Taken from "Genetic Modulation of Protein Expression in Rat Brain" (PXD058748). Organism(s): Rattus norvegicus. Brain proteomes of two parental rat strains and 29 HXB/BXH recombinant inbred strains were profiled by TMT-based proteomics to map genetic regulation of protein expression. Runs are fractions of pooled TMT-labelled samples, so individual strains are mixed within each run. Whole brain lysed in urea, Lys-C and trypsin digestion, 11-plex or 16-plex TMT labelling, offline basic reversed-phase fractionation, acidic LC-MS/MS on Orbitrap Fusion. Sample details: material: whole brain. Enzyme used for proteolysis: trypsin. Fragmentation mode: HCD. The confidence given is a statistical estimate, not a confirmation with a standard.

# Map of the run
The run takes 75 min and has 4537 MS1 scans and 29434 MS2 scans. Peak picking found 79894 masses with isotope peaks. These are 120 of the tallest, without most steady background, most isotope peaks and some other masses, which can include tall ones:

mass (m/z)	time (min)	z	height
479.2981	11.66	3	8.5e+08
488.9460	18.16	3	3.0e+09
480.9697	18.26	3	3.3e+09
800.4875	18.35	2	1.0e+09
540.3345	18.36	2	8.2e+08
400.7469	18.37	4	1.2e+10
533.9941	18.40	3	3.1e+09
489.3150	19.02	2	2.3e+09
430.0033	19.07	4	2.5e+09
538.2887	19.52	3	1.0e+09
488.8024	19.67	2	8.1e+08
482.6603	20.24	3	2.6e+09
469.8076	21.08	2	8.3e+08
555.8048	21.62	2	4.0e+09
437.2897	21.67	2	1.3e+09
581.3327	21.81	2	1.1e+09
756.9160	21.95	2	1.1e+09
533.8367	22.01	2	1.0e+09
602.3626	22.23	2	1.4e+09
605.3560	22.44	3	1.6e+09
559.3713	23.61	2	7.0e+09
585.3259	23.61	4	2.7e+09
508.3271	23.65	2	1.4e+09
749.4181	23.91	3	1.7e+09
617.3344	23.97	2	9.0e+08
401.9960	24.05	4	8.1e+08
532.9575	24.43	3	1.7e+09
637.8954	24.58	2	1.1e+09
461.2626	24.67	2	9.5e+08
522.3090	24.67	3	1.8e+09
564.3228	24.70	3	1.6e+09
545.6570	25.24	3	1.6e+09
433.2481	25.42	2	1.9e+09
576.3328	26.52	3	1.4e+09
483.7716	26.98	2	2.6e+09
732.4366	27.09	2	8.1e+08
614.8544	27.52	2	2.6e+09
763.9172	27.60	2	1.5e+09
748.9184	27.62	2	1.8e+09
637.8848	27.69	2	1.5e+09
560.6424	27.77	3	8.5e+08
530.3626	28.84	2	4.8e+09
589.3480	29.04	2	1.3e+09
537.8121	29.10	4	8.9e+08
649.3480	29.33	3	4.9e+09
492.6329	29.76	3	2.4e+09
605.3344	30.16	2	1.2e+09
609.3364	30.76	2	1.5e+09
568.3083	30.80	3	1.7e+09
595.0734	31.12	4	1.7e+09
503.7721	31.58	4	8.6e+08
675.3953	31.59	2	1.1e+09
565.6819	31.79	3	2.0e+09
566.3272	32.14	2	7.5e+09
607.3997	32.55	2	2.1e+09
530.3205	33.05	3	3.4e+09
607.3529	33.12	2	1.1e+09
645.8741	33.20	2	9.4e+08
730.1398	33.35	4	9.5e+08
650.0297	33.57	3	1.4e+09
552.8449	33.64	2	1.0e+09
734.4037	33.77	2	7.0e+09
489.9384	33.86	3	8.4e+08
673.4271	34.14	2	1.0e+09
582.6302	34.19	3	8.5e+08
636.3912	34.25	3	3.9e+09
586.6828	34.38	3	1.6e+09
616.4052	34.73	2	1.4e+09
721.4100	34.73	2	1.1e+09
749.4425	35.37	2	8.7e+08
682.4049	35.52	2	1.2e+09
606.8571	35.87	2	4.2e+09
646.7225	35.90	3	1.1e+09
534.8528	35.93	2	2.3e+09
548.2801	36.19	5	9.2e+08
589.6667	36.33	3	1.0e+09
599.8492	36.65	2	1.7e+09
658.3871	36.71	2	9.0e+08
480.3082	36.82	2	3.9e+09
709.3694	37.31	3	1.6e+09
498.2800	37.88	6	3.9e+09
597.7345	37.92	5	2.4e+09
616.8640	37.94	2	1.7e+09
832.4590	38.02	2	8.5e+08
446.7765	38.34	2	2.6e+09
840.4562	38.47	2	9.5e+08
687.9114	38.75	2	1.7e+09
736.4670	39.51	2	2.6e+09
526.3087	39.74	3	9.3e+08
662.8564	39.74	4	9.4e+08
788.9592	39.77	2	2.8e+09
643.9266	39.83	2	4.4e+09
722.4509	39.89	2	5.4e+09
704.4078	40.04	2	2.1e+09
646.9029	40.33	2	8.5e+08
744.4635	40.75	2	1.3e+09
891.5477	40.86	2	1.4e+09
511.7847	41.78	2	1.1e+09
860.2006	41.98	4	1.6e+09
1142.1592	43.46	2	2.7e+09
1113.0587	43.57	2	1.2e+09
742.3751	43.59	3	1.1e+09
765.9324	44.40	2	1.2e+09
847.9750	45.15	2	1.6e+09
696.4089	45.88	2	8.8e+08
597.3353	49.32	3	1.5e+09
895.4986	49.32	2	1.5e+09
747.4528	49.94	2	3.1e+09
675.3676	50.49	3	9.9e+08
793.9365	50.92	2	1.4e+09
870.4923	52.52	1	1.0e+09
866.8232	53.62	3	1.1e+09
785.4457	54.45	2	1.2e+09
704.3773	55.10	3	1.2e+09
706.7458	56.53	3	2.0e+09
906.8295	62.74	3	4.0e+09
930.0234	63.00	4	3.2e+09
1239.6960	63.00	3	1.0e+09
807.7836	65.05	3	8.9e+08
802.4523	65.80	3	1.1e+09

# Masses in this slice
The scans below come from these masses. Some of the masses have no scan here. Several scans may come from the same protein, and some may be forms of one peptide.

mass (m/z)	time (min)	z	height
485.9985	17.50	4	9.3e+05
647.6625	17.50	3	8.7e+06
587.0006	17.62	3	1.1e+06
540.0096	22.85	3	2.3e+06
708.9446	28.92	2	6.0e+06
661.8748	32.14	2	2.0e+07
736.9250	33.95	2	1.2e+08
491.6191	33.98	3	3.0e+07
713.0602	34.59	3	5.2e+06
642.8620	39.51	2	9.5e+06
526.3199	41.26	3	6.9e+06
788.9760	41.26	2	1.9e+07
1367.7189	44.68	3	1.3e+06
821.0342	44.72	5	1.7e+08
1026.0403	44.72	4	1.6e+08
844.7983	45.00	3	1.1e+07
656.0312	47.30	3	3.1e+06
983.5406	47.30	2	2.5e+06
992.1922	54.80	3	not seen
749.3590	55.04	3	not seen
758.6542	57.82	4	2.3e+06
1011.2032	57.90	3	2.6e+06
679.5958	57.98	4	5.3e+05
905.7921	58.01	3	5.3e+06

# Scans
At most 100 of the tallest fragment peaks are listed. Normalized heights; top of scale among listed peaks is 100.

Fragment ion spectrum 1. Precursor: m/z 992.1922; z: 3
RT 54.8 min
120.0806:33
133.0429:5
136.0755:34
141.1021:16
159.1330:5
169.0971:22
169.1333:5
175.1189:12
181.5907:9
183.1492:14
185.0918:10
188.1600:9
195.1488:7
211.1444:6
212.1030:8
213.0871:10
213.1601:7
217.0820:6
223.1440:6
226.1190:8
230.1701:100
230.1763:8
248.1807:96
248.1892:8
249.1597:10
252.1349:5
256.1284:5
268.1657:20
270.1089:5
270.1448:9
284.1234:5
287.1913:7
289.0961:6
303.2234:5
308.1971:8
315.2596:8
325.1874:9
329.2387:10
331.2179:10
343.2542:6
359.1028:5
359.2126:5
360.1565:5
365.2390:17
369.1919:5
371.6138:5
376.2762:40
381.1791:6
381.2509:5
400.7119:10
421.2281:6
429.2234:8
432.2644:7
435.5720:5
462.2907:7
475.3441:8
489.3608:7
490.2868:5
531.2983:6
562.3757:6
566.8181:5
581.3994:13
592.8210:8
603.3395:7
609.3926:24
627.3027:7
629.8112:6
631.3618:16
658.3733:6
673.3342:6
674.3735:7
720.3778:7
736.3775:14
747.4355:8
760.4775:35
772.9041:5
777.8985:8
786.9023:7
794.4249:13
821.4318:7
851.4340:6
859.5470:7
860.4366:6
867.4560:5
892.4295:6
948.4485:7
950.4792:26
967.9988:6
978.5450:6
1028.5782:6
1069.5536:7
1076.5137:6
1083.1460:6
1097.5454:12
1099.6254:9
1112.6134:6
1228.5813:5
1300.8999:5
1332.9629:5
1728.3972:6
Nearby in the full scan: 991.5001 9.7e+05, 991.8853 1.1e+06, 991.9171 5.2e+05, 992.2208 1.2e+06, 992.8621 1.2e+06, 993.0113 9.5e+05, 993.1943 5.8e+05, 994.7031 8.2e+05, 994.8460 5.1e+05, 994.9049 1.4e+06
Fragment annotation:
120.0806 → F immonium
133.0429 → C(cam) immonium
136.0755 → Y immonium
230.1701 → intact tag
268.1657 → int PAV
315.2596 → a1
343.2542 → b1
376.2762 → y1
381.2509 → int PAVI
475.3441 → y2
562.3757 → y3
658.3733 → b4
760.4775 → y5
821.4318 → b5
859.5470 → y6
950.4792 → b6
1069.5536 → a7
1097.5454 → b7
Top candidate: [+229.1629]-INSNYEFC[+57.0215]DTYPAVIVVPTSVK[+229.1629] (90%)
Protein: phosphatidylinositol-3,5-bisphosphate 3-phosphatase (Mtmr1, A0A8I5Y1D5)

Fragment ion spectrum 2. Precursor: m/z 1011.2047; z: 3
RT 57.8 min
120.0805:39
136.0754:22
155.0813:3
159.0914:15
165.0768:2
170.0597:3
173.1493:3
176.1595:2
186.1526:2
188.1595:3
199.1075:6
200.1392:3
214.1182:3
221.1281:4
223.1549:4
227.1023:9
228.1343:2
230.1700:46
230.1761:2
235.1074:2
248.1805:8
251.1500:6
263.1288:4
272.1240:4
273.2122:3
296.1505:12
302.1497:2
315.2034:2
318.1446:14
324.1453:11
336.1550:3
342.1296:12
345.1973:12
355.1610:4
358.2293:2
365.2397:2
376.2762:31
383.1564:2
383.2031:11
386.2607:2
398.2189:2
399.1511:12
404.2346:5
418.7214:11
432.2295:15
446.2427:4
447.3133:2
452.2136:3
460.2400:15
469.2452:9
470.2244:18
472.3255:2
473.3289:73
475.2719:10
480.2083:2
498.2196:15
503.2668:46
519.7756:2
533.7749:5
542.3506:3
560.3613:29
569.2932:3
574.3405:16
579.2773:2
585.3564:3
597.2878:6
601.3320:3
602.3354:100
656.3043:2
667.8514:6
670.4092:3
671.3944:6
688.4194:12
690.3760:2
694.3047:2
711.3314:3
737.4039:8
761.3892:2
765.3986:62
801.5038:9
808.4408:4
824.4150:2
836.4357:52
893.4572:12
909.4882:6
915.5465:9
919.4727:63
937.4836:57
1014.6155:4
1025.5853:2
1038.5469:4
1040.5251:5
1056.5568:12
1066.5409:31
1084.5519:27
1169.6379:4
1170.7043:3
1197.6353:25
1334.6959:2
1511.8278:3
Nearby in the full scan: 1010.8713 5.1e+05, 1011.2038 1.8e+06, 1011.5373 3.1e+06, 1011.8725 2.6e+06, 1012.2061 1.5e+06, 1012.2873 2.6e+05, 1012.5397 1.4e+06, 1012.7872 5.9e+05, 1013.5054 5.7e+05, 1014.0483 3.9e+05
Fragment annotation:
120.0805 → F immonium
136.0754 → Y immonium
159.0914 → W immonium
199.1075 → int PE-CO
200.1392 → int NL-CO
214.1182 → int VN
223.1549 → int LH-CO
227.1023 → int PE
228.1343 → int NL
230.1700 → intact tag
235.1074 → int YA
251.1500 → int LH
272.1240 → int DGV
296.1505 → int HW-CO
318.1446 → int YAT-H2O
324.1453 → int HW
336.1550 → int YAT
342.1296 → int PED
345.1973 → b1
376.2762 → y1
398.2189 → int FLH
399.1511 → int PEDG
404.2346 → a2
432.2295 → b2
473.3289 → y2
475.2719 → a3
498.2196 → int PEDGV
503.2668 → b3
542.3506 → y3-H2O
560.3613 → y3
574.3405 → a4
597.2878 → int PEDGVV
602.3354 → b4
667.8514 → b10++
670.4092 → y4-H2O
671.3944 → y4-NH3
688.4194 → y4
737.4039 → a5
765.3986 → b5
801.5038 → y5
808.4408 → a6
836.4357 → b6
909.4882 → a7
915.5465 → y6
919.4727 → b7-H2O
937.4836 → b7
1014.6155 → y7
1056.5568 → a8
1066.5409 → b8-H2O
1084.5519 → b8
1169.6379 → a9
1170.7043 → y9
1197.6353 → b9
1334.6959 → b10
1511.8278 → y12
Top candidate: [+229.1629]-DSAVYATFLHWPEDGVVNLQSPK[+229.1629] (99%)
Protein: Tissue alpha-L-fucosidase (Fuca1, P17164)

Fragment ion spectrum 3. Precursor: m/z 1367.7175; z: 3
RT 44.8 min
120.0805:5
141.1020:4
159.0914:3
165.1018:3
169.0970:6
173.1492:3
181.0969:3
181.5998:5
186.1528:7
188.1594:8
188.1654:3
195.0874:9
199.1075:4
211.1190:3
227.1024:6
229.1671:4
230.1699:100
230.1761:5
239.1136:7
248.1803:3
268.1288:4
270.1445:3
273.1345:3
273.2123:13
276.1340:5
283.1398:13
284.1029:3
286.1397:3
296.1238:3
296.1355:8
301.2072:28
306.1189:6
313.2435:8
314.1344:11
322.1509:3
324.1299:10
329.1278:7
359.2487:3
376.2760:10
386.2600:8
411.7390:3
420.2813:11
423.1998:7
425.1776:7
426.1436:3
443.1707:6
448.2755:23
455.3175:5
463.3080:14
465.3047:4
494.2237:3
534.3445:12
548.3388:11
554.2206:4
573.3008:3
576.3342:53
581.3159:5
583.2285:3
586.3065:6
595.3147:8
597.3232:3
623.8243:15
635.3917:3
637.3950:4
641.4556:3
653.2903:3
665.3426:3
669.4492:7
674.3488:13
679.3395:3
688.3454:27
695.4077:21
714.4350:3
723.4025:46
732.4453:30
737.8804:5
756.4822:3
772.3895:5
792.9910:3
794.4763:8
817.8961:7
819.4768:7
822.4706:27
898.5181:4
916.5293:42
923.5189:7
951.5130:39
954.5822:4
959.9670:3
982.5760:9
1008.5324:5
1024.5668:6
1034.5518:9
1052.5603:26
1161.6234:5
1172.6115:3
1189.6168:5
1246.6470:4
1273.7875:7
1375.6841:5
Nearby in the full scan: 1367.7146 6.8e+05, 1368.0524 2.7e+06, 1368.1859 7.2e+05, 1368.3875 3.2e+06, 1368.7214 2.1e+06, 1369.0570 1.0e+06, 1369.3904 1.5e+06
Fragment annotation:
120.0805 → F immonium
141.1020 → int PA-CO
159.0914 → W immonium
169.0970 → int PA
181.0969 → int TP-H2O
195.0874 → int HG
199.1075 → int TP
211.1190 → int TH-CO
227.1024 → int PE
230.1699 → intact tag
239.1136 → int TH
268.1288 → int GEV-H2O
270.1445 → int PTA
273.2123 → a1
276.1340 → int FQ
283.1398 → int PAN
286.1397 → int GEV
296.1238 → int PES-H2O
296.1355 → int THG
301.2072 → b1
306.1189 → int HGE-H2O
314.1344 → int PES
324.1299 → int HGE
329.1278 → int C[+57.0215]PA
359.2487 → y1-NH3
376.2760 → y1
420.2813 → a2
423.1998 → int FQF
425.1776 → int ETHG
443.1707 → int C[+57.0215]PAN
448.2755 → b2
455.3175 → int K[+229.1629]P
463.3080 → y2
534.3445 → y3
548.3388 → a3
576.3342 → b3
586.3065 → b8-H2O++
595.3147 → b8++
623.8243 → b9++
635.3917 → y4
637.3950 → y8++
669.4492 → int PTIK[+229.1629]
679.3395 → b10-H2O++
688.3454 → b10++
695.4077 → a4
714.4350 → y5-H2O
723.4025 → b4
732.4453 → y5
737.8804 → b11++
792.9910 → y11++
794.4763 → a5
817.8961 → b12++
819.4768 → y6
822.4706 → b5
898.5181 → y7-H2O
916.5293 → y7
923.5189 → a6
951.5130 → b6
1024.5668 → a7
1034.5518 → b7-H2O
1052.5603 → b7
1161.6234 → a8
1189.6168 → b8
1246.6470 → b9
1273.7875 → y8
1375.6841 → b10
Top candidate: [+229.1629]-AFQFVETHGEVC[+57.0215]PANWTPESPTIK[+229.1629]PSPTASK[+229.1629] (99%)
Protein: Thioredoxin-dependent peroxide reductase, mitochondrial (Prdx3, Q9Z0V6)

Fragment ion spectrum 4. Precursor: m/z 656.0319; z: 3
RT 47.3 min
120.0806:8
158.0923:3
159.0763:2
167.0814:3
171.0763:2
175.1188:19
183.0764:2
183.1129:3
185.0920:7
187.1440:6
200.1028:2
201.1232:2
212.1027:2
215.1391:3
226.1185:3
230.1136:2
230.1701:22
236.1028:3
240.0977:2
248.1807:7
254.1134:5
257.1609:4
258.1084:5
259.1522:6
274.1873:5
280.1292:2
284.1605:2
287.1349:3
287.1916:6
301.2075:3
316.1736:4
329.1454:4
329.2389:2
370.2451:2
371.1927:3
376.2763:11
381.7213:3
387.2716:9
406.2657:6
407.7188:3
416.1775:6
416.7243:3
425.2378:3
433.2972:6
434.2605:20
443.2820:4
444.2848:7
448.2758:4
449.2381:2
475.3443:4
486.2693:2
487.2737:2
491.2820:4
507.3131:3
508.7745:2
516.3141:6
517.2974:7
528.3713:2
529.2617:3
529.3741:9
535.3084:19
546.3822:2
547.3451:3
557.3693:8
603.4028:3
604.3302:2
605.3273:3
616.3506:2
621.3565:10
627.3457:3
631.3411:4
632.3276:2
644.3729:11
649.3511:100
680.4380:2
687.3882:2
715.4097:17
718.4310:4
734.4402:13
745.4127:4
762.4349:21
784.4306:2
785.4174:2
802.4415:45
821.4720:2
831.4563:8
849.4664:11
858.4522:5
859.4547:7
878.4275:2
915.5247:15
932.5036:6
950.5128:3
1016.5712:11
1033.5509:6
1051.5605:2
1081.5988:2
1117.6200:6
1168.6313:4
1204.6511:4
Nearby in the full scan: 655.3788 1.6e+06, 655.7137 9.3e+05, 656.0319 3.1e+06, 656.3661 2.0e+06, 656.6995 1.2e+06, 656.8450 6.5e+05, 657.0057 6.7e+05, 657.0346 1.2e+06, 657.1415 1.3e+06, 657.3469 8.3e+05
Fragment annotation:
120.0806 → F immonium
158.0923 → y1-NH3
159.0763 → int SA
175.1188 → y1
183.1129 → int LS-H2O
187.1440 → int TL-CO
200.1028 → int AQ
201.1232 → int LS
215.1391 → int TL
230.1136 → int QE-CO
230.1701 → intact tag
240.0977 → int QE-H2O
257.1609 → y2-NH3
258.1084 → int QE
274.1873 → y2
287.1349 → int SAQ
287.1916 → b1
329.1454 → int AQE
370.2451 → y3-NH3
371.1927 → int QEL
387.2716 → y3
406.2657 → a2
416.1775 → int SAQE
434.2605 → b2
507.3131 → a3
516.3141 → y4
517.2974 → b3-H2O
535.3084 → b3
621.3565 → a4
627.3457 → y5-NH3
631.3411 → b4-H2O
632.3276 → b4-NH3
644.3729 → y5
649.3511 → b4
715.4097 → y6
734.4402 → a5
745.4127 → b5-NH3
762.4349 → b5
784.4306 → y7-H2O
785.4174 → y7-NH3
802.4415 → y7
821.4720 → a6
831.4563 → b6-H2O
849.4664 → b6
915.5247 → y8
932.5036 → b7-H2O
950.5128 → b7
1016.5712 → y9
1033.5509 → b8-H2O
1051.5605 → b8
1117.6200 → y10
1204.6511 → y11
Top candidate: [+229.1629]-GFTNLSTTLSAQELVR (99%)
Protein: Adenylate cyclase type 8 (Adcy8, P40146)

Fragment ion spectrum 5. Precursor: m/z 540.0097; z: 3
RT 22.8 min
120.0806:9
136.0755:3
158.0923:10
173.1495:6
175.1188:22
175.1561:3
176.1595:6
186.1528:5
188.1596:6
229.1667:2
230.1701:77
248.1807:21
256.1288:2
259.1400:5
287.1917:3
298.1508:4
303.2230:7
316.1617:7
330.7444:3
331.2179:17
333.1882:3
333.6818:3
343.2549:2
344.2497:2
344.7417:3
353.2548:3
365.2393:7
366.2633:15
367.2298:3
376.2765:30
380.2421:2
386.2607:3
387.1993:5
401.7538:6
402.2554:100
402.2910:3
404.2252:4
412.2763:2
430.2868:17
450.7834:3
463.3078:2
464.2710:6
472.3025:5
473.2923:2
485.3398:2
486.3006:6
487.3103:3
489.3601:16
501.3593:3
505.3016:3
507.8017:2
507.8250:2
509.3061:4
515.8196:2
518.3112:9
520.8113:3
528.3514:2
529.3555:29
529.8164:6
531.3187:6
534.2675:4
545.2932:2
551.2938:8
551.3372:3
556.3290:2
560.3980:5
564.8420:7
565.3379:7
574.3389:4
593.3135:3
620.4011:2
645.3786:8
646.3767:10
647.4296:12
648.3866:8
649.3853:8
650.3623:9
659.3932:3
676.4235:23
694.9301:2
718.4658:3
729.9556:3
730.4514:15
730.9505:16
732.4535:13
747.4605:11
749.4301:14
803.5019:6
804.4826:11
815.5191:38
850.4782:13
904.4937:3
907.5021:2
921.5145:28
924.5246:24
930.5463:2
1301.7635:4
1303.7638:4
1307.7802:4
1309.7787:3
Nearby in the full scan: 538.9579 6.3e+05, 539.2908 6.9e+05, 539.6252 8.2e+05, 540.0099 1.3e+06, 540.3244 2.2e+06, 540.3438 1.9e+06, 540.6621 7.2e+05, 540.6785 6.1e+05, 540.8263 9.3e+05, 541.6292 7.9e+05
Fragment annotation:
230.1701 → intact tag
256.1288 → int PAS
303.2230 → a1
331.2179 → b1
344.7417 → b2++
376.2765 → y1
402.2554 → b3++
450.7834 → b4++
486.3006 → b5++
489.3601 → y2
520.8113 → b6-H2O++
529.8164 → b6++
556.3290 → b7-H2O++
560.3980 → y3
565.3379 → b7++
647.4296 → y4
718.4658 → y5
803.5019 → b3
815.5191 → y6
930.5463 → y7
Top candidate: [+229.1629]-TK[+229.1629]DPASALK[+229.1629] (99%)
Protein: Pseudouridylate synthase 7 homolog (Pus7, A0A8I5ZQ13)
Probable second peptide in the scan: [+229.1629]-TVVFAGTR, 2+, precursor 540.32. Ions: y1 175.1188, y3 333.1882, y4 404.2252, b2 430.2868, b3 529.3555, y5 551.2938, y6 650.3623, b4 676.4235, b5 747.4605, y7 749.4301, b6 804.4826

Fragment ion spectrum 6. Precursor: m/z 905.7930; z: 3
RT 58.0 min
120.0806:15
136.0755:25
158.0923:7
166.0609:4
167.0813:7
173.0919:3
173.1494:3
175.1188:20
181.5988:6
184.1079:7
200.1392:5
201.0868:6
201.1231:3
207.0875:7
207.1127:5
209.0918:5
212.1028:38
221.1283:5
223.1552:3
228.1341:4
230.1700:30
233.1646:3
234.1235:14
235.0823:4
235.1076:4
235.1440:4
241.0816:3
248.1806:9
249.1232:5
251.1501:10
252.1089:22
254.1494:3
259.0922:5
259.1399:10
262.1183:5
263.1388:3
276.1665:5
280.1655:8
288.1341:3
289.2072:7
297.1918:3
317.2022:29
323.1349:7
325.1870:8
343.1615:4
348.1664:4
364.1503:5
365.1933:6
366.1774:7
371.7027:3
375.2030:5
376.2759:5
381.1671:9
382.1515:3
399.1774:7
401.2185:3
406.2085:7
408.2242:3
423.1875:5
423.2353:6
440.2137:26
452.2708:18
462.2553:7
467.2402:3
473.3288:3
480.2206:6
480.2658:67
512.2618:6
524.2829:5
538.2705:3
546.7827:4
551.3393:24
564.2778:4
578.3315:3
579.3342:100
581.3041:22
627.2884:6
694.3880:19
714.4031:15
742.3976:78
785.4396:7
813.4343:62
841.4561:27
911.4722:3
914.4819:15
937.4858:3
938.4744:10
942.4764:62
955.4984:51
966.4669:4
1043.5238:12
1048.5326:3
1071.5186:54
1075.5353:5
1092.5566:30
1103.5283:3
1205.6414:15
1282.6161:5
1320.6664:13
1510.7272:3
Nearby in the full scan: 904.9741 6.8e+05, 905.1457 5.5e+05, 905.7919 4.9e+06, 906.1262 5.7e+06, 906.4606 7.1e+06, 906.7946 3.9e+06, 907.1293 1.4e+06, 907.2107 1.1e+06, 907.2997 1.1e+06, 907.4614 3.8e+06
Fragment annotation:
120.0806 → F immonium
136.0755 → Y immonium
158.0923 → y1-NH3
173.0919 → int AE-CO
175.1188 → y1
184.1079 → int PN-CO
200.1392 → int NI-CO
201.0868 → int AE
207.1127 → int YA-CO
212.1028 → int PN
221.1283 → int TF-CO
223.1552 → int IH-CO
228.1341 → int NI
230.1700 → intact tag
234.1235 → int NF-CO
235.1076 → int YA
235.1440 → int YV-CO
241.0816 → int EE-H2O
249.1232 → int TF
251.1501 → int IH
252.1089 → int HN
259.0922 → int EE
259.1399 → y2-NH3
262.1183 → int NF
263.1388 → int YV
276.1665 → y2
289.2072 → a1
317.2022 → b1
325.1870 → int PNI
343.1615 → int NID
364.1503 → int YAE
365.1933 → int IHN
366.1774 → int DIH
375.2030 → int NFL
399.1774 → int HNF
406.2085 → y3-NH3
423.2353 → y3
440.2137 → int PNID
452.2708 → a2
462.2553 → b2-H2O
480.2206 → int DIHN
480.2658 → b2
512.2618 → int IHNF
524.2829 → y4
538.2705 → y9-NH3++
546.7827 → y9++
551.3393 → a3
564.2778 → y5-NH3
579.3342 → b3
581.3041 → y5
694.3880 → y6
714.4031 → a4
742.3976 → b4
785.4396 → a5
813.4343 → b5
841.4561 → y7
914.4819 → a6
937.4858 → y8-H2O
938.4744 → y8-NH3
942.4764 → b6
955.4984 → y8
1043.5238 → a7
1071.5186 → b7
1075.5353 → y9-NH3
1092.5566 → y9
1205.6414 → y10
1282.6161 → b9
1320.6664 → y11
1510.7272 → b11
Top candidate: [+229.1629]-SYVYAEEPNIDIHNFLGTFTR (99%)
Protein: Phospholipid-transporting ATPase (Atp9a, A0A8I6GI47)

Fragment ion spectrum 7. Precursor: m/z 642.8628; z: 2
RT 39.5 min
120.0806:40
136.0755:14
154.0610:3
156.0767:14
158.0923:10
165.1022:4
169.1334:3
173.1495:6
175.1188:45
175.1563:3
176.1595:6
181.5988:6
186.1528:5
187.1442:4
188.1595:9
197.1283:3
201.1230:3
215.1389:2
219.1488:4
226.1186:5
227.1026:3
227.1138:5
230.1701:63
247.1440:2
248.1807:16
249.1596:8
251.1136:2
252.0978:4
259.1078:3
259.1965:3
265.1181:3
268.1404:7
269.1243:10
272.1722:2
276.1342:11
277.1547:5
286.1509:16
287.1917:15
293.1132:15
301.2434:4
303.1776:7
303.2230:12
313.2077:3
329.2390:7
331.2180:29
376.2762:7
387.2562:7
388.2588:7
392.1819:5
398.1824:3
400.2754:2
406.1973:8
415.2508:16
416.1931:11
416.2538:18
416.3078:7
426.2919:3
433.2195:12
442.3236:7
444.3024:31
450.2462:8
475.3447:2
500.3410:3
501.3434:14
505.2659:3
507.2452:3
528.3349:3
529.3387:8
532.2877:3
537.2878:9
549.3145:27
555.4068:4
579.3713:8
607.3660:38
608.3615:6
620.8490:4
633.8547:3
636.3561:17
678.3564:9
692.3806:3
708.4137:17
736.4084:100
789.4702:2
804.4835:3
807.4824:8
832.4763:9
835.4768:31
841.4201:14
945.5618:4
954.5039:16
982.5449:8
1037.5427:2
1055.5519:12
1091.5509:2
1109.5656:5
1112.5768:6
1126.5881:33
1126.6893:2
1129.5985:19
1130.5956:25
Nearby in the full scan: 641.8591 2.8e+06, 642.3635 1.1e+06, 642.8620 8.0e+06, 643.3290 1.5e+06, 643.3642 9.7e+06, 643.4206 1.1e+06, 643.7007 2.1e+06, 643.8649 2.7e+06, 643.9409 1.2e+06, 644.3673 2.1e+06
Fragment annotation:
120.0806 → F immonium
136.0755 → Y immonium
158.0923 → y1-NH3
175.1188 → y1
219.1488 → int VF-CO
230.1701 → intact tag
247.1440 → int VF
249.1596 → int LY-CO
265.1181 → int YE-CO
276.1342 → int FQ
277.1547 → int LY
286.1509 → y2-NH3
293.1132 → int YE
303.1776 → y2
303.2230 → a1
331.2180 → b1
392.1819 → int YEV
406.1973 → int LYE
416.3078 → a2
426.2919 → b2-H2O
433.2195 → y3-NH3
444.3024 → b2
450.2462 → y3
505.2659 → int LYEV
532.2877 → y4-NH3
549.3145 → y4
579.3713 → a3
607.3660 → b3
633.8547 → prec-H2O++
678.3564 → y5
708.4137 → a4
736.4084 → b4
807.4824 → a5
835.4768 → b5
841.4201 → y6
954.5039 → y7
982.5449 → b6
Top candidate: [+229.1629]-TLYEVFQR (99%)
Protein: Long-chain-fatty-acid--CoA ligase 5 (Acsl5, O88813)

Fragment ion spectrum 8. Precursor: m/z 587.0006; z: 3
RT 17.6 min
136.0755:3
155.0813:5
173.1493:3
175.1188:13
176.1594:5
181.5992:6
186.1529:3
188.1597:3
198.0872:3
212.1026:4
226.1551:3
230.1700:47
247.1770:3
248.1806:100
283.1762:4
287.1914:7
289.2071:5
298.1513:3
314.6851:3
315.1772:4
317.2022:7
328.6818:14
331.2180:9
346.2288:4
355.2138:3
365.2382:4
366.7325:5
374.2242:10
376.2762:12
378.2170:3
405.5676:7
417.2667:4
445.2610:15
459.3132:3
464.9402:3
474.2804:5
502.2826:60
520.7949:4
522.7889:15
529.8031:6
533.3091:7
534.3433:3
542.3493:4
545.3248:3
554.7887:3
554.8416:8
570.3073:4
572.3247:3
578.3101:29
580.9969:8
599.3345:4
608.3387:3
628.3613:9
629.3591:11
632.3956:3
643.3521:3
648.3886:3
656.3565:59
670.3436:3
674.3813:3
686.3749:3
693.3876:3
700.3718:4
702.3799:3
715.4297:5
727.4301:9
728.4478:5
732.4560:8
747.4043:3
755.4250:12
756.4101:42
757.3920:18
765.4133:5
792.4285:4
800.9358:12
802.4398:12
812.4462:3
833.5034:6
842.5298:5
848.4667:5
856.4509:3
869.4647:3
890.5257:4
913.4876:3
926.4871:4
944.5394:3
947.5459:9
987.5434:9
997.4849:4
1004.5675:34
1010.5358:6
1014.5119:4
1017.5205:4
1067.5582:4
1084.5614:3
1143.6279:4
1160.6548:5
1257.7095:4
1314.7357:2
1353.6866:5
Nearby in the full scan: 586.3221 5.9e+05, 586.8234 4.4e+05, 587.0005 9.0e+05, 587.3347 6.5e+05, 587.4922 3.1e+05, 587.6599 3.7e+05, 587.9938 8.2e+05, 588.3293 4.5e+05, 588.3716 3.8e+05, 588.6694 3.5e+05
Fragment annotation:
175.1188 → y1
230.1700 → intact tag
289.2071 → a1
315.1772 → y5++
317.2022 → b1
331.2180 → y2
417.2667 → a2
445.2610 → b2
502.2826 → b3
580.9969 → prec-H2O+++
1257.7095 → y11
1314.7357 → b11
Top candidate: [+229.1629]-SQGMLALSISPNRR (25%)
Protein: Cilia and flagella associated protein 57 (Cfap57, A0A8I6AFR3), if the peptide is right

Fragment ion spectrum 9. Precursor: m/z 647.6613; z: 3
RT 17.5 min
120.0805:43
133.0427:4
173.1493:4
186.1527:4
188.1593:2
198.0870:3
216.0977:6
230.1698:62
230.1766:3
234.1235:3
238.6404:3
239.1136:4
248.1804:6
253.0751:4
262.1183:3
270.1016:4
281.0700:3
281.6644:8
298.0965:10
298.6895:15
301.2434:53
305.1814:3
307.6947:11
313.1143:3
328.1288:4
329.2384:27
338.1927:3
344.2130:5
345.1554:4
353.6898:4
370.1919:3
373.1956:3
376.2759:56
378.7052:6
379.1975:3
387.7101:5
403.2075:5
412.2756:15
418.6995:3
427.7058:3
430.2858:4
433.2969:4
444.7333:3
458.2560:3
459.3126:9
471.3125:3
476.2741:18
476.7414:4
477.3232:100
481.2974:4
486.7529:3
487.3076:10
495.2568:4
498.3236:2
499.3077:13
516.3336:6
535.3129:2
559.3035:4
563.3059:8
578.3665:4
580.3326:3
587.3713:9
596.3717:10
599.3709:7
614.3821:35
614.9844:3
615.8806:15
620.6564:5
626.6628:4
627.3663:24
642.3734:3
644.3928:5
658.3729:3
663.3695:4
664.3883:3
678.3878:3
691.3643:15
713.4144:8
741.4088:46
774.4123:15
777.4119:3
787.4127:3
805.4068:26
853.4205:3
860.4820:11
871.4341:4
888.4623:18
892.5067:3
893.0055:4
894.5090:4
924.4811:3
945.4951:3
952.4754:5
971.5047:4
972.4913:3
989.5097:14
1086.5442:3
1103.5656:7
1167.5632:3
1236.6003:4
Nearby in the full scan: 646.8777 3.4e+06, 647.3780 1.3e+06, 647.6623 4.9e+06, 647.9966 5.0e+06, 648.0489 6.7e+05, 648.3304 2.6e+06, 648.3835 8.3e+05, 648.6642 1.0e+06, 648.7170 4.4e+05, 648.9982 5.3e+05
Fragment annotation:
120.0805 → F immonium
133.0427 → C(cam) immonium
198.0870 → int SQ-H2O
216.0977 → int SQ
230.1698 → intact tag
234.1235 → int NF-CO
239.1136 → int HT
262.1183 → int NF
270.1016 → int C[+57.0215]H-CO
298.0965 → int C[+57.0215]H
298.6895 → y3-H2O++
301.2434 → a1
307.6947 → y3++
329.2384 → b1
376.2759 → y1
378.7052 → y4-H2O++
379.1975 → y4-NH3++
387.7101 → y4++
412.2756 → b2-CH4SO
444.7333 → y5++
459.3126 → y2-H2O
476.2741 → b2
477.3232 → y2
495.2568 → y6++
499.3077 → b3-CH4SO
535.3129 → a3
563.3059 → b3
596.3717 → y3-H2O
614.3821 → y3
627.3663 → b4-CH4SO
663.3695 → a4
691.3643 → b4
741.4088 → b5-CH4SO
774.4123 → y4
777.4119 → a5
805.4068 → b5
871.4341 → y5-NH3
888.4623 → y5
924.4811 → a6
952.4754 → b6
989.5097 → y6
1103.5656 → b8-CH4SO
1167.5632 → b8
Top candidate: [+229.1629]-VM[+15.9949]SQNFTNC[+57.0215]HTK[+229.1629] (99%)
Protein: Ras GTPase-activating protein-binding protein 1 (G3bp1, D3ZYS7)

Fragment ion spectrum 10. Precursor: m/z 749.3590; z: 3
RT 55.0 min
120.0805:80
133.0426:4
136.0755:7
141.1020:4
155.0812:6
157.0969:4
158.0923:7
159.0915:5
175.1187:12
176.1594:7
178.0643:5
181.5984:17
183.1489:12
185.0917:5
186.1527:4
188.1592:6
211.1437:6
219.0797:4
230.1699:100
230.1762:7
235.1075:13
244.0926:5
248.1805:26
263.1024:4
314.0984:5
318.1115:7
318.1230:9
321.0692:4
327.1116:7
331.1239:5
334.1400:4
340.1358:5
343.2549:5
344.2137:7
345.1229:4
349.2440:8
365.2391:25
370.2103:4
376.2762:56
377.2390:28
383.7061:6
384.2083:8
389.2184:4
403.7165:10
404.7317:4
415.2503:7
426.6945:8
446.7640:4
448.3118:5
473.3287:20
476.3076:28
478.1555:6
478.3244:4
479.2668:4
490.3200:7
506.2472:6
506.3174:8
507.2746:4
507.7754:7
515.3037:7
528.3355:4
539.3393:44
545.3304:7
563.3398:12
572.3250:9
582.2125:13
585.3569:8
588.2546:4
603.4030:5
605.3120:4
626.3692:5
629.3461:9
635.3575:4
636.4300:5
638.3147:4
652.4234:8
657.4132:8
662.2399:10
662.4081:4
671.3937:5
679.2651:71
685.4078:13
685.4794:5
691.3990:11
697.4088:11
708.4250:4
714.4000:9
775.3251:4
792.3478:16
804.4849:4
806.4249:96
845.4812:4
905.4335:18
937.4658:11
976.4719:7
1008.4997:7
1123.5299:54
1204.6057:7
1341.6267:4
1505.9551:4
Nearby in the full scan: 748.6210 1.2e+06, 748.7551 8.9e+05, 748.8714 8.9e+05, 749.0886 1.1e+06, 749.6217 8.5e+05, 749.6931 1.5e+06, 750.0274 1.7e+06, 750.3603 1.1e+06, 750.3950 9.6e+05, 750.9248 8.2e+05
Fragment annotation:
120.0805 → F immonium
133.0426 → C(cam) immonium
157.0969 → int PS-CO
158.0923 → y1-NH3
175.1187 → y1
183.1489 → int LP-CO
185.0917 → int PS
211.1437 → int LP
230.1699 → intact tag
235.1075 → int DF-CO
244.0926 → int QD
263.1024 → int DF
318.1115 → int DMA
318.1230 → y2-NH3
321.0692 → int C[+57.0215]C[+57.0215]
327.1116 → int PSC[+57.0215]-H2O
331.1239 → int SQD
334.1400 → int ADF
340.1358 → y5++
345.1229 → int PSC[+57.0215]
349.2440 → a1
377.2390 → b1
448.3118 → a2
476.3076 → b2
478.1555 → y3-NH3
545.3304 → b3-H2O
563.3398 → b3
582.2125 → y4
662.2399 → y5-NH3
679.2651 → y5
691.3990 → b4
775.3251 → y6-NH3
792.3478 → y6
806.4249 → b5
905.4335 → y7
937.4658 → b6
976.4719 → y8
1008.4997 → b7
1123.5299 → b8
1341.6267 → b10
Top candidate: [+229.1629]-FVSQDMADFAILPSC[+57.0215]C[+57.0215]R (99%)
Protein: P2X purinoceptor 7 (P2rx7, Q64663)

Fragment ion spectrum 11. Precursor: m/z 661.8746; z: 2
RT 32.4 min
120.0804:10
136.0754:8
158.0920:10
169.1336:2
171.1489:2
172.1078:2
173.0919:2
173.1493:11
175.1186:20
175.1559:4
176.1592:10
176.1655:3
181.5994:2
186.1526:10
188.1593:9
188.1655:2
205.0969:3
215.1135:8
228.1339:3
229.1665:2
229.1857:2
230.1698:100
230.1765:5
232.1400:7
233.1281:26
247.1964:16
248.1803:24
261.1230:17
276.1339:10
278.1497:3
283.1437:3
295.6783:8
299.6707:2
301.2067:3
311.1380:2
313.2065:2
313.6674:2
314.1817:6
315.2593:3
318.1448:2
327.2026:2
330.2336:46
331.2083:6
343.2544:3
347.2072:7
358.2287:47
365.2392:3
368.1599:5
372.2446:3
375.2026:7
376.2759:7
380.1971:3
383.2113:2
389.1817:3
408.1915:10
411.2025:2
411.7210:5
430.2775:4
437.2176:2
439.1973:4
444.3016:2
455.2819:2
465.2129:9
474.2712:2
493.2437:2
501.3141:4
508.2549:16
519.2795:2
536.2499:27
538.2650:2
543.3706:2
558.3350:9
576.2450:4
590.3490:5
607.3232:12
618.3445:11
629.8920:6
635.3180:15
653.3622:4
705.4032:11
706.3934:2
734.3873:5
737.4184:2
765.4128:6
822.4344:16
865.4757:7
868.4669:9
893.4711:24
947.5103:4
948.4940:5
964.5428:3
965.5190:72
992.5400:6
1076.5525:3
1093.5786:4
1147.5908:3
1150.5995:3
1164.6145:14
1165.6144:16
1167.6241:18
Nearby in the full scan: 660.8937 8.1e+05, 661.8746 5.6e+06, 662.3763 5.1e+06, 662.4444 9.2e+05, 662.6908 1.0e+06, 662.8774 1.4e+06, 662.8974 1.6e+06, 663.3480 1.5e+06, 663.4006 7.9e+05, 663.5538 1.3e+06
Fragment annotation:
120.0804 → F immonium
136.0754 → Y immonium
158.0920 → y1-NH3
175.1186 → y1
215.1135 → y2-NH3
228.1339 → int GAV
230.1698 → intact tag
232.1400 → y2
276.1339 → int FGA
314.1817 → y3-NH3
327.2026 → int GAVV
330.2336 → a1
331.2083 → y3
358.2287 → b1
368.1599 → int YFG
375.2026 → int FGAV
408.1915 → int PYF
430.2775 → y4
439.1973 → int YFGA
455.2819 → b2
465.2129 → int PYFG
501.3141 → y5
536.2499 → int PYFGA
558.3350 → y6
590.3490 → a3
618.3445 → b3
635.3180 → int PYFGAV
653.3622 → prec-NH3++
705.4032 → y7
737.4184 → a4
765.4128 → b4
822.4344 → b5
865.4757 → a6
868.4669 → y8
893.4711 → b6
948.4940 → y9-NH3
964.5428 → a7
965.5190 → y9
992.5400 → b7
Top candidate: [+229.1629]-QPYFGAVVGR (99%)
Protein: Galactose mutarotase (Galm, Q66HG4)

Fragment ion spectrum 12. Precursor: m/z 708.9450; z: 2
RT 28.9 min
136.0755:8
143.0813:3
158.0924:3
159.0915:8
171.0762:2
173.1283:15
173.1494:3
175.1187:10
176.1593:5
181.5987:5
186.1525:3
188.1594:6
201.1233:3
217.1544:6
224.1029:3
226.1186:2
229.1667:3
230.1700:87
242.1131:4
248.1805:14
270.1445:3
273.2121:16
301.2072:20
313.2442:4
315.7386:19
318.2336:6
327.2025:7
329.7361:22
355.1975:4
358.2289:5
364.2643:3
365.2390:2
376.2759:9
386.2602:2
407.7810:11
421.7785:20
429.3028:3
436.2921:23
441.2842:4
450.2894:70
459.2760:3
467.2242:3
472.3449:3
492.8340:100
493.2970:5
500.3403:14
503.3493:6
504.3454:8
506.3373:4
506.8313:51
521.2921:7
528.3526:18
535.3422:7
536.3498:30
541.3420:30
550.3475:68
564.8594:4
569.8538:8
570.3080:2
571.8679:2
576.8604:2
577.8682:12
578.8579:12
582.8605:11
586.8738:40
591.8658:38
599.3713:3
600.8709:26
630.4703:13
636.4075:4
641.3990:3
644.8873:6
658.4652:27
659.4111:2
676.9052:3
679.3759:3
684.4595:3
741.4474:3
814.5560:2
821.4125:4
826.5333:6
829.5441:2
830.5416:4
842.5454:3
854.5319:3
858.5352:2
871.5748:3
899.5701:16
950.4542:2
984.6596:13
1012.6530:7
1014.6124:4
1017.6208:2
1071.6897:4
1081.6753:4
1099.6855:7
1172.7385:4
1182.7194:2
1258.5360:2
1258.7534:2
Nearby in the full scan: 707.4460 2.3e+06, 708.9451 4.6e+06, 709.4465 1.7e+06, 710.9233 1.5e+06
Fragment annotation:
217.1544 → y2
224.1029 → int PSG-H2O
230.1700 → intact tag
242.1131 → int PSG
273.2121 → a1
301.2072 → b1
355.1975 → int PSGI
441.2842 → b5-H2O++
450.2894 → b5++
506.8313 → b6++
541.3420 → b7-H2O++
550.3475 → b7++
591.8658 → b8-H2O++
599.3713 → int K[+229.1629]PSG
600.8709 → b8++
630.4703 → a2
641.3990 → b9-H2O++
658.4652 → b2
814.5560 → a4
842.5454 → b4
871.5748 → a5
899.5701 → b5
984.6596 → a6
1012.6530 → b6
1071.6897 → a7
1081.6753 → b7-H2O
1099.6855 → b7
1182.7194 → b8-H2O
Top candidate: [+229.1629]-AK[+229.1629]PSGISTVV (99%)
Protein: IQ motif and Sec7 domain ArfGEF 1 (Iqsec1, A0ABK0M7V6)

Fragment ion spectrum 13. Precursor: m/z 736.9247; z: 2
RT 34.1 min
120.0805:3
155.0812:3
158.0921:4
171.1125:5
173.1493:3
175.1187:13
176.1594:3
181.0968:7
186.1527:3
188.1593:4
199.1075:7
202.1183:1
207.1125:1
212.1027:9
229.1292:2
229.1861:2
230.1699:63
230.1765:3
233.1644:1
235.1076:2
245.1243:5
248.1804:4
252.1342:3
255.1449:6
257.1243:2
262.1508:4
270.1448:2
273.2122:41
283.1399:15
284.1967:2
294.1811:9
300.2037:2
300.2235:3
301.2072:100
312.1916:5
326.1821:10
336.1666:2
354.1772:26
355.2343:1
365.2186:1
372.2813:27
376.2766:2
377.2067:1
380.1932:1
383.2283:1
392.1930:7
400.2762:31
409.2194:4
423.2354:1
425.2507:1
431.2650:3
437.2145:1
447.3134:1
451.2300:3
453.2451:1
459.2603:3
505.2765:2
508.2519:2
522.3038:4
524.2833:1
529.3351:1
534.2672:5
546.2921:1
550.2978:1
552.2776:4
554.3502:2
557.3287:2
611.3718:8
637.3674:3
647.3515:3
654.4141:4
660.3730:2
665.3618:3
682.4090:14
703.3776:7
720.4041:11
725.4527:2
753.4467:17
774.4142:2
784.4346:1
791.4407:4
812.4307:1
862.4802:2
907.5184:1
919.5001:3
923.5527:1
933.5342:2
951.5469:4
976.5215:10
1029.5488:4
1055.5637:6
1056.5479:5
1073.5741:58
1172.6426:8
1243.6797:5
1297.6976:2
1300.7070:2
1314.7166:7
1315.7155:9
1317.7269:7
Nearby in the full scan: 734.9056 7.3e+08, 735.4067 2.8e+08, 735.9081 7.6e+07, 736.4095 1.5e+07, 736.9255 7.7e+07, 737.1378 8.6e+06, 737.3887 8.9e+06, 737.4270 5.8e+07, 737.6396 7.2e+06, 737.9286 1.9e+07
Fragment annotation:
120.0805 → F immonium
155.0812 → int PG
158.0921 → y1-NH3
171.1125 → int PT-CO
175.1187 → y1
181.0968 → int PT-H2O
199.1075 → int PT
207.1125 → int FS-CO
212.1027 → int PGG
230.1699 → intact tag
235.1076 → int FS
245.1243 → y2-NH3
252.1342 → int APT-H2O
257.1243 → int GGAA
262.1508 → y2
270.1448 → int APT
273.2122 → a1
283.1399 → int PGGA
294.1811 → int PTI-H2O
301.2072 → b1
312.1916 → int PTI
354.1772 → int PGGAA
372.2813 → a2
383.2283 → int APTI
392.1930 → y3-NH3
400.2762 → b2
409.2194 → y3
451.2300 → int PGGAAP
459.2603 → int PTIF
505.2765 → y4-NH3
522.3038 → y4
546.2921 → int PTIFS
554.3502 → b4
611.3718 → b5
654.4141 → a6
682.4090 → b6
703.3776 → y6-NH3
720.4041 → y6
725.4527 → a7
753.4467 → b7
774.4142 → y7-NH3
791.4407 → y7
862.4802 → y8
919.5001 → y9
923.5527 → a9
933.5342 → b9-H2O
951.5469 → b9
976.5215 → y10
1055.5637 → y11-H2O
1056.5479 → y11-NH3
1073.5741 → y11
1172.6426 → y12
Top candidate: [+229.1629]-AVPGGAAPTIFSR (99%)
Protein: Histidine triad nucleotide binding protein 2 (Hint2, D4AB01)

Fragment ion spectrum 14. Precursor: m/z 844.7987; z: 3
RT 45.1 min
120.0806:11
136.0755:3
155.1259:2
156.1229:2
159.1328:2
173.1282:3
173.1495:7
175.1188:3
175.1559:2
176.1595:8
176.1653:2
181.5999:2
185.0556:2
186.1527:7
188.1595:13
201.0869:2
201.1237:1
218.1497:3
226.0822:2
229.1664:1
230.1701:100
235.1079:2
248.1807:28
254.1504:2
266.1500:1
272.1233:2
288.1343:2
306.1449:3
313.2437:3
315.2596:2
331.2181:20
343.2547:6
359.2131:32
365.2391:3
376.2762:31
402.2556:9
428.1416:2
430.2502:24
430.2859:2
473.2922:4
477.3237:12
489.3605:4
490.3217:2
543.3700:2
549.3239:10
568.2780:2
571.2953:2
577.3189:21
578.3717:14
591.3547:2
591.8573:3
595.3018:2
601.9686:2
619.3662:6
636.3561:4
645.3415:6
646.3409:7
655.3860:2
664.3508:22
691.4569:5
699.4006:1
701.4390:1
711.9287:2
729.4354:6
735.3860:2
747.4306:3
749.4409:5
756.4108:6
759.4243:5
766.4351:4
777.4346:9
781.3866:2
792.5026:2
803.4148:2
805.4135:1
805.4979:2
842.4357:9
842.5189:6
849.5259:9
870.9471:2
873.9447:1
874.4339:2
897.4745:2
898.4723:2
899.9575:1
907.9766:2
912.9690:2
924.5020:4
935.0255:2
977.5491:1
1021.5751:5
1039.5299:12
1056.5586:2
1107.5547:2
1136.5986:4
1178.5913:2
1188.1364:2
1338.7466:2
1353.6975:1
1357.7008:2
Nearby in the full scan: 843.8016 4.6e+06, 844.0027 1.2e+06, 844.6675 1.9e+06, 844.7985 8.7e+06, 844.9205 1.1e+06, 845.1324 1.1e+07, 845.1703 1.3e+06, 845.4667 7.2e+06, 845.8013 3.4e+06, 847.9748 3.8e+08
Fragment annotation:
120.0806 → F immonium
173.1282 → int SL-CO
201.1237 → int SL
230.1701 → intact tag
235.1079 → int FS
288.1343 → int AFS-H2O
306.1449 → int AFS
331.2181 → a1
359.2131 → b1
376.2762 → y1
402.2556 → a2
430.2502 → b2
473.2922 → int DK[+229.1629]
477.3237 → y2
549.3239 → a3
577.3189 → b3
578.3717 → y3
636.3561 → a4
645.3415 → int DK[+229.1629]DG
646.3409 → b4-H2O
664.3508 → b4
691.4569 → y4
735.3860 → int FDK[+229.1629]D
747.4306 → y10++
749.4409 → a5
756.4108 → b9++
759.4243 → b5-H2O
777.4346 → b5
792.5026 → y5
842.4357 → b11++
849.5259 → y6
870.9471 → b12++
924.5020 → b6
935.0255 → y13++
1021.5751 → y8
1039.5299 → b7
1136.5986 → y9
Top candidate: [+229.1629]-EAFSLFDK[+229.1629]DGDGTITTK[+229.1629] (99%)
Protein: Calmodulin-1 (Calm1, P0DP29)

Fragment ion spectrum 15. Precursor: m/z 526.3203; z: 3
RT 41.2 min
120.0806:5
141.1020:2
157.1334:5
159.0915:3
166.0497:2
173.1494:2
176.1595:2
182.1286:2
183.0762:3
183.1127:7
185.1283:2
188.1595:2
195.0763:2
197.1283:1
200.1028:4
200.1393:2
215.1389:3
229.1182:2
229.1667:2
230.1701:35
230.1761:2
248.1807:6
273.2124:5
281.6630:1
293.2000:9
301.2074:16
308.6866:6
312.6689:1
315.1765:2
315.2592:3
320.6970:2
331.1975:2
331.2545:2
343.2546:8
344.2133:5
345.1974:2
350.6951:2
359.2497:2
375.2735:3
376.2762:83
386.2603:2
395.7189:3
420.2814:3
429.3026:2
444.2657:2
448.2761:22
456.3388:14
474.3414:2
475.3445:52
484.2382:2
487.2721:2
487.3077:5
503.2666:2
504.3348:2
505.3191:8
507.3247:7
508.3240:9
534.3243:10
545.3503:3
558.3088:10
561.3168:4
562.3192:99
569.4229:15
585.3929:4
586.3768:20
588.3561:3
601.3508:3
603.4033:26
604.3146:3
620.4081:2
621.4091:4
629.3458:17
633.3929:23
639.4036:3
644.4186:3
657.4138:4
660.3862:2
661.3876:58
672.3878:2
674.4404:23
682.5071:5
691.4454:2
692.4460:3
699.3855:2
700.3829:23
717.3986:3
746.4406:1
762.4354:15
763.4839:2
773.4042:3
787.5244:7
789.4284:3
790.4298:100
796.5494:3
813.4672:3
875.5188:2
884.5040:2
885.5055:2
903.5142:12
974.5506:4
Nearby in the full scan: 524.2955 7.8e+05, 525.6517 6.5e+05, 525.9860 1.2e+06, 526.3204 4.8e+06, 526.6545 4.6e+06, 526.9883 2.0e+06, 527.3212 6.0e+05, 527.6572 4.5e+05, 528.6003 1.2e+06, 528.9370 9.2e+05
Fragment annotation:
120.0806 → F immonium
157.1334 → int LA-CO
185.1283 → int LA
200.1028 → int AQ
229.1182 → int VE
230.1701 → intact tag
273.2124 → a1
301.2074 → b1
359.2497 → y1-NH3
376.2762 → y1
420.2814 → a2
448.2761 → b2
475.3445 → y2
508.3240 → y7++
534.3243 → a3
562.3192 → b3
585.3929 → y3-H2O
586.3768 → y3-NH3
603.4033 → y3
633.3929 → a4
657.4138 → y4-NH3
661.3876 → b4
674.4404 → y4
762.4354 → a5
773.4042 → b5-NH3
787.5244 → y5
790.4298 → b5
875.5188 → a6
885.5055 → b6-H2O
903.5142 → b6
974.5506 → b7
Top candidate: [+229.1629]-AFNVELAQVK[+229.1629] (99%)
Protein: NADH dehydrogenase (ubiquinone) complex I, assembly factor 6 (Ndufaf6, D3ZN43)

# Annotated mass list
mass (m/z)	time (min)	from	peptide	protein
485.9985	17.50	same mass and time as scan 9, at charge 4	[+229.1629]-VM[+15.9949]SQNFTNC[+57.0215]HTK[+229.1629]	G3bp1
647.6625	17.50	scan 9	[+229.1629]-VM[+15.9949]SQNFTNC[+57.0215]HTK[+229.1629]	G3bp1
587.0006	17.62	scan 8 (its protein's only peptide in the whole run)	[+229.1629]-SQGMLALSISPNRR (only a guess)	Cfap57, if the peptide is right (rests on one peptide)
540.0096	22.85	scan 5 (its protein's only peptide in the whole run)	[+229.1629]-TK[+229.1629]DPASALK[+229.1629]	Pus7 (rests on one peptide)
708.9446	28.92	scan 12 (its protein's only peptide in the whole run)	[+229.1629]-AK[+229.1629]PSGISTVV	Iqsec1 (rests on one peptide)
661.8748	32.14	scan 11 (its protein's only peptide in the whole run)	[+229.1629]-QPYFGAVVGR	Galm (rests on one peptide)
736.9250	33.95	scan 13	[+229.1629]-AVPGGAAPTIFSR	Hint2
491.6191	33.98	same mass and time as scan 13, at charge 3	[+229.1629]-AVPGGAAPTIFSR	Hint2
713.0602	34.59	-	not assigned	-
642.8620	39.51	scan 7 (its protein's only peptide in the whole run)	[+229.1629]-TLYEVFQR	Acsl5 (rests on one peptide)
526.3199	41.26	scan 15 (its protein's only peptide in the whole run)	[+229.1629]-AFNVELAQVK[+229.1629]	Ndufaf6 (rests on one peptide)
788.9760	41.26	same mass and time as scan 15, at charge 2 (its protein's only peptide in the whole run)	[+229.1629]-AFNVELAQVK[+229.1629]	Ndufaf6 (rests on one peptide)
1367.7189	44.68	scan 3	[+229.1629]-AFQFVETHGEVC[+57.0215]PANWTPESPTIK[+229.1629]PSPTASK[+229.1629]	Prdx3
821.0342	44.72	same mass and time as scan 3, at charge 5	[+229.1629]-AFQFVETHGEVC[+57.0215]PANWTPESPTIK[+229.1629]PSPTASK[+229.1629]	Prdx3
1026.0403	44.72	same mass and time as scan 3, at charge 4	[+229.1629]-AFQFVETHGEVC[+57.0215]PANWTPESPTIK[+229.1629]PSPTASK[+229.1629]	Prdx3
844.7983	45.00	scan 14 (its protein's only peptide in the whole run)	[+229.1629]-EAFSLFDK[+229.1629]DGDGTITTK[+229.1629]	Calm1 (rests on one peptide)
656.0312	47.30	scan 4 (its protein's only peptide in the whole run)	[+229.1629]-GFTNLSTTLSAQELVR	Adcy8 (rests on one peptide)
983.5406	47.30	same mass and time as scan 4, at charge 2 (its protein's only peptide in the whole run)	[+229.1629]-GFTNLSTTLSAQELVR	Adcy8 (rests on one peptide)
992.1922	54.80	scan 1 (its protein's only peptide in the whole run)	[+229.1629]-INSNYEFC[+57.0215]DTYPAVIVVPTSVK[+229.1629]	Mtmr1 (rests on one peptide)
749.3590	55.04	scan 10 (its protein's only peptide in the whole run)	[+229.1629]-FVSQDMADFAILPSC[+57.0215]C[+57.0215]R	P2rx7 (rests on one peptide)
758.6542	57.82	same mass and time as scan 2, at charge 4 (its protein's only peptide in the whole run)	[+229.1629]-DSAVYATFLHWPEDGVVNLQSPK[+229.1629]	Fuca1 (rests on one peptide)
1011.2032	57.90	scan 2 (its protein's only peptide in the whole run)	[+229.1629]-DSAVYATFLHWPEDGVVNLQSPK[+229.1629]	Fuca1 (rests on one peptide)
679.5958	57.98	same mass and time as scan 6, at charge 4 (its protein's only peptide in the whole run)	[+229.1629]-SYVYAEEPNIDIHNFLGTFTR	Atp9a (rests on one peptide)
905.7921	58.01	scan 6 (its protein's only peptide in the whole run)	[+229.1629]-SYVYAEEPNIDIHNFLGTFTR	Atp9a (rests on one peptide)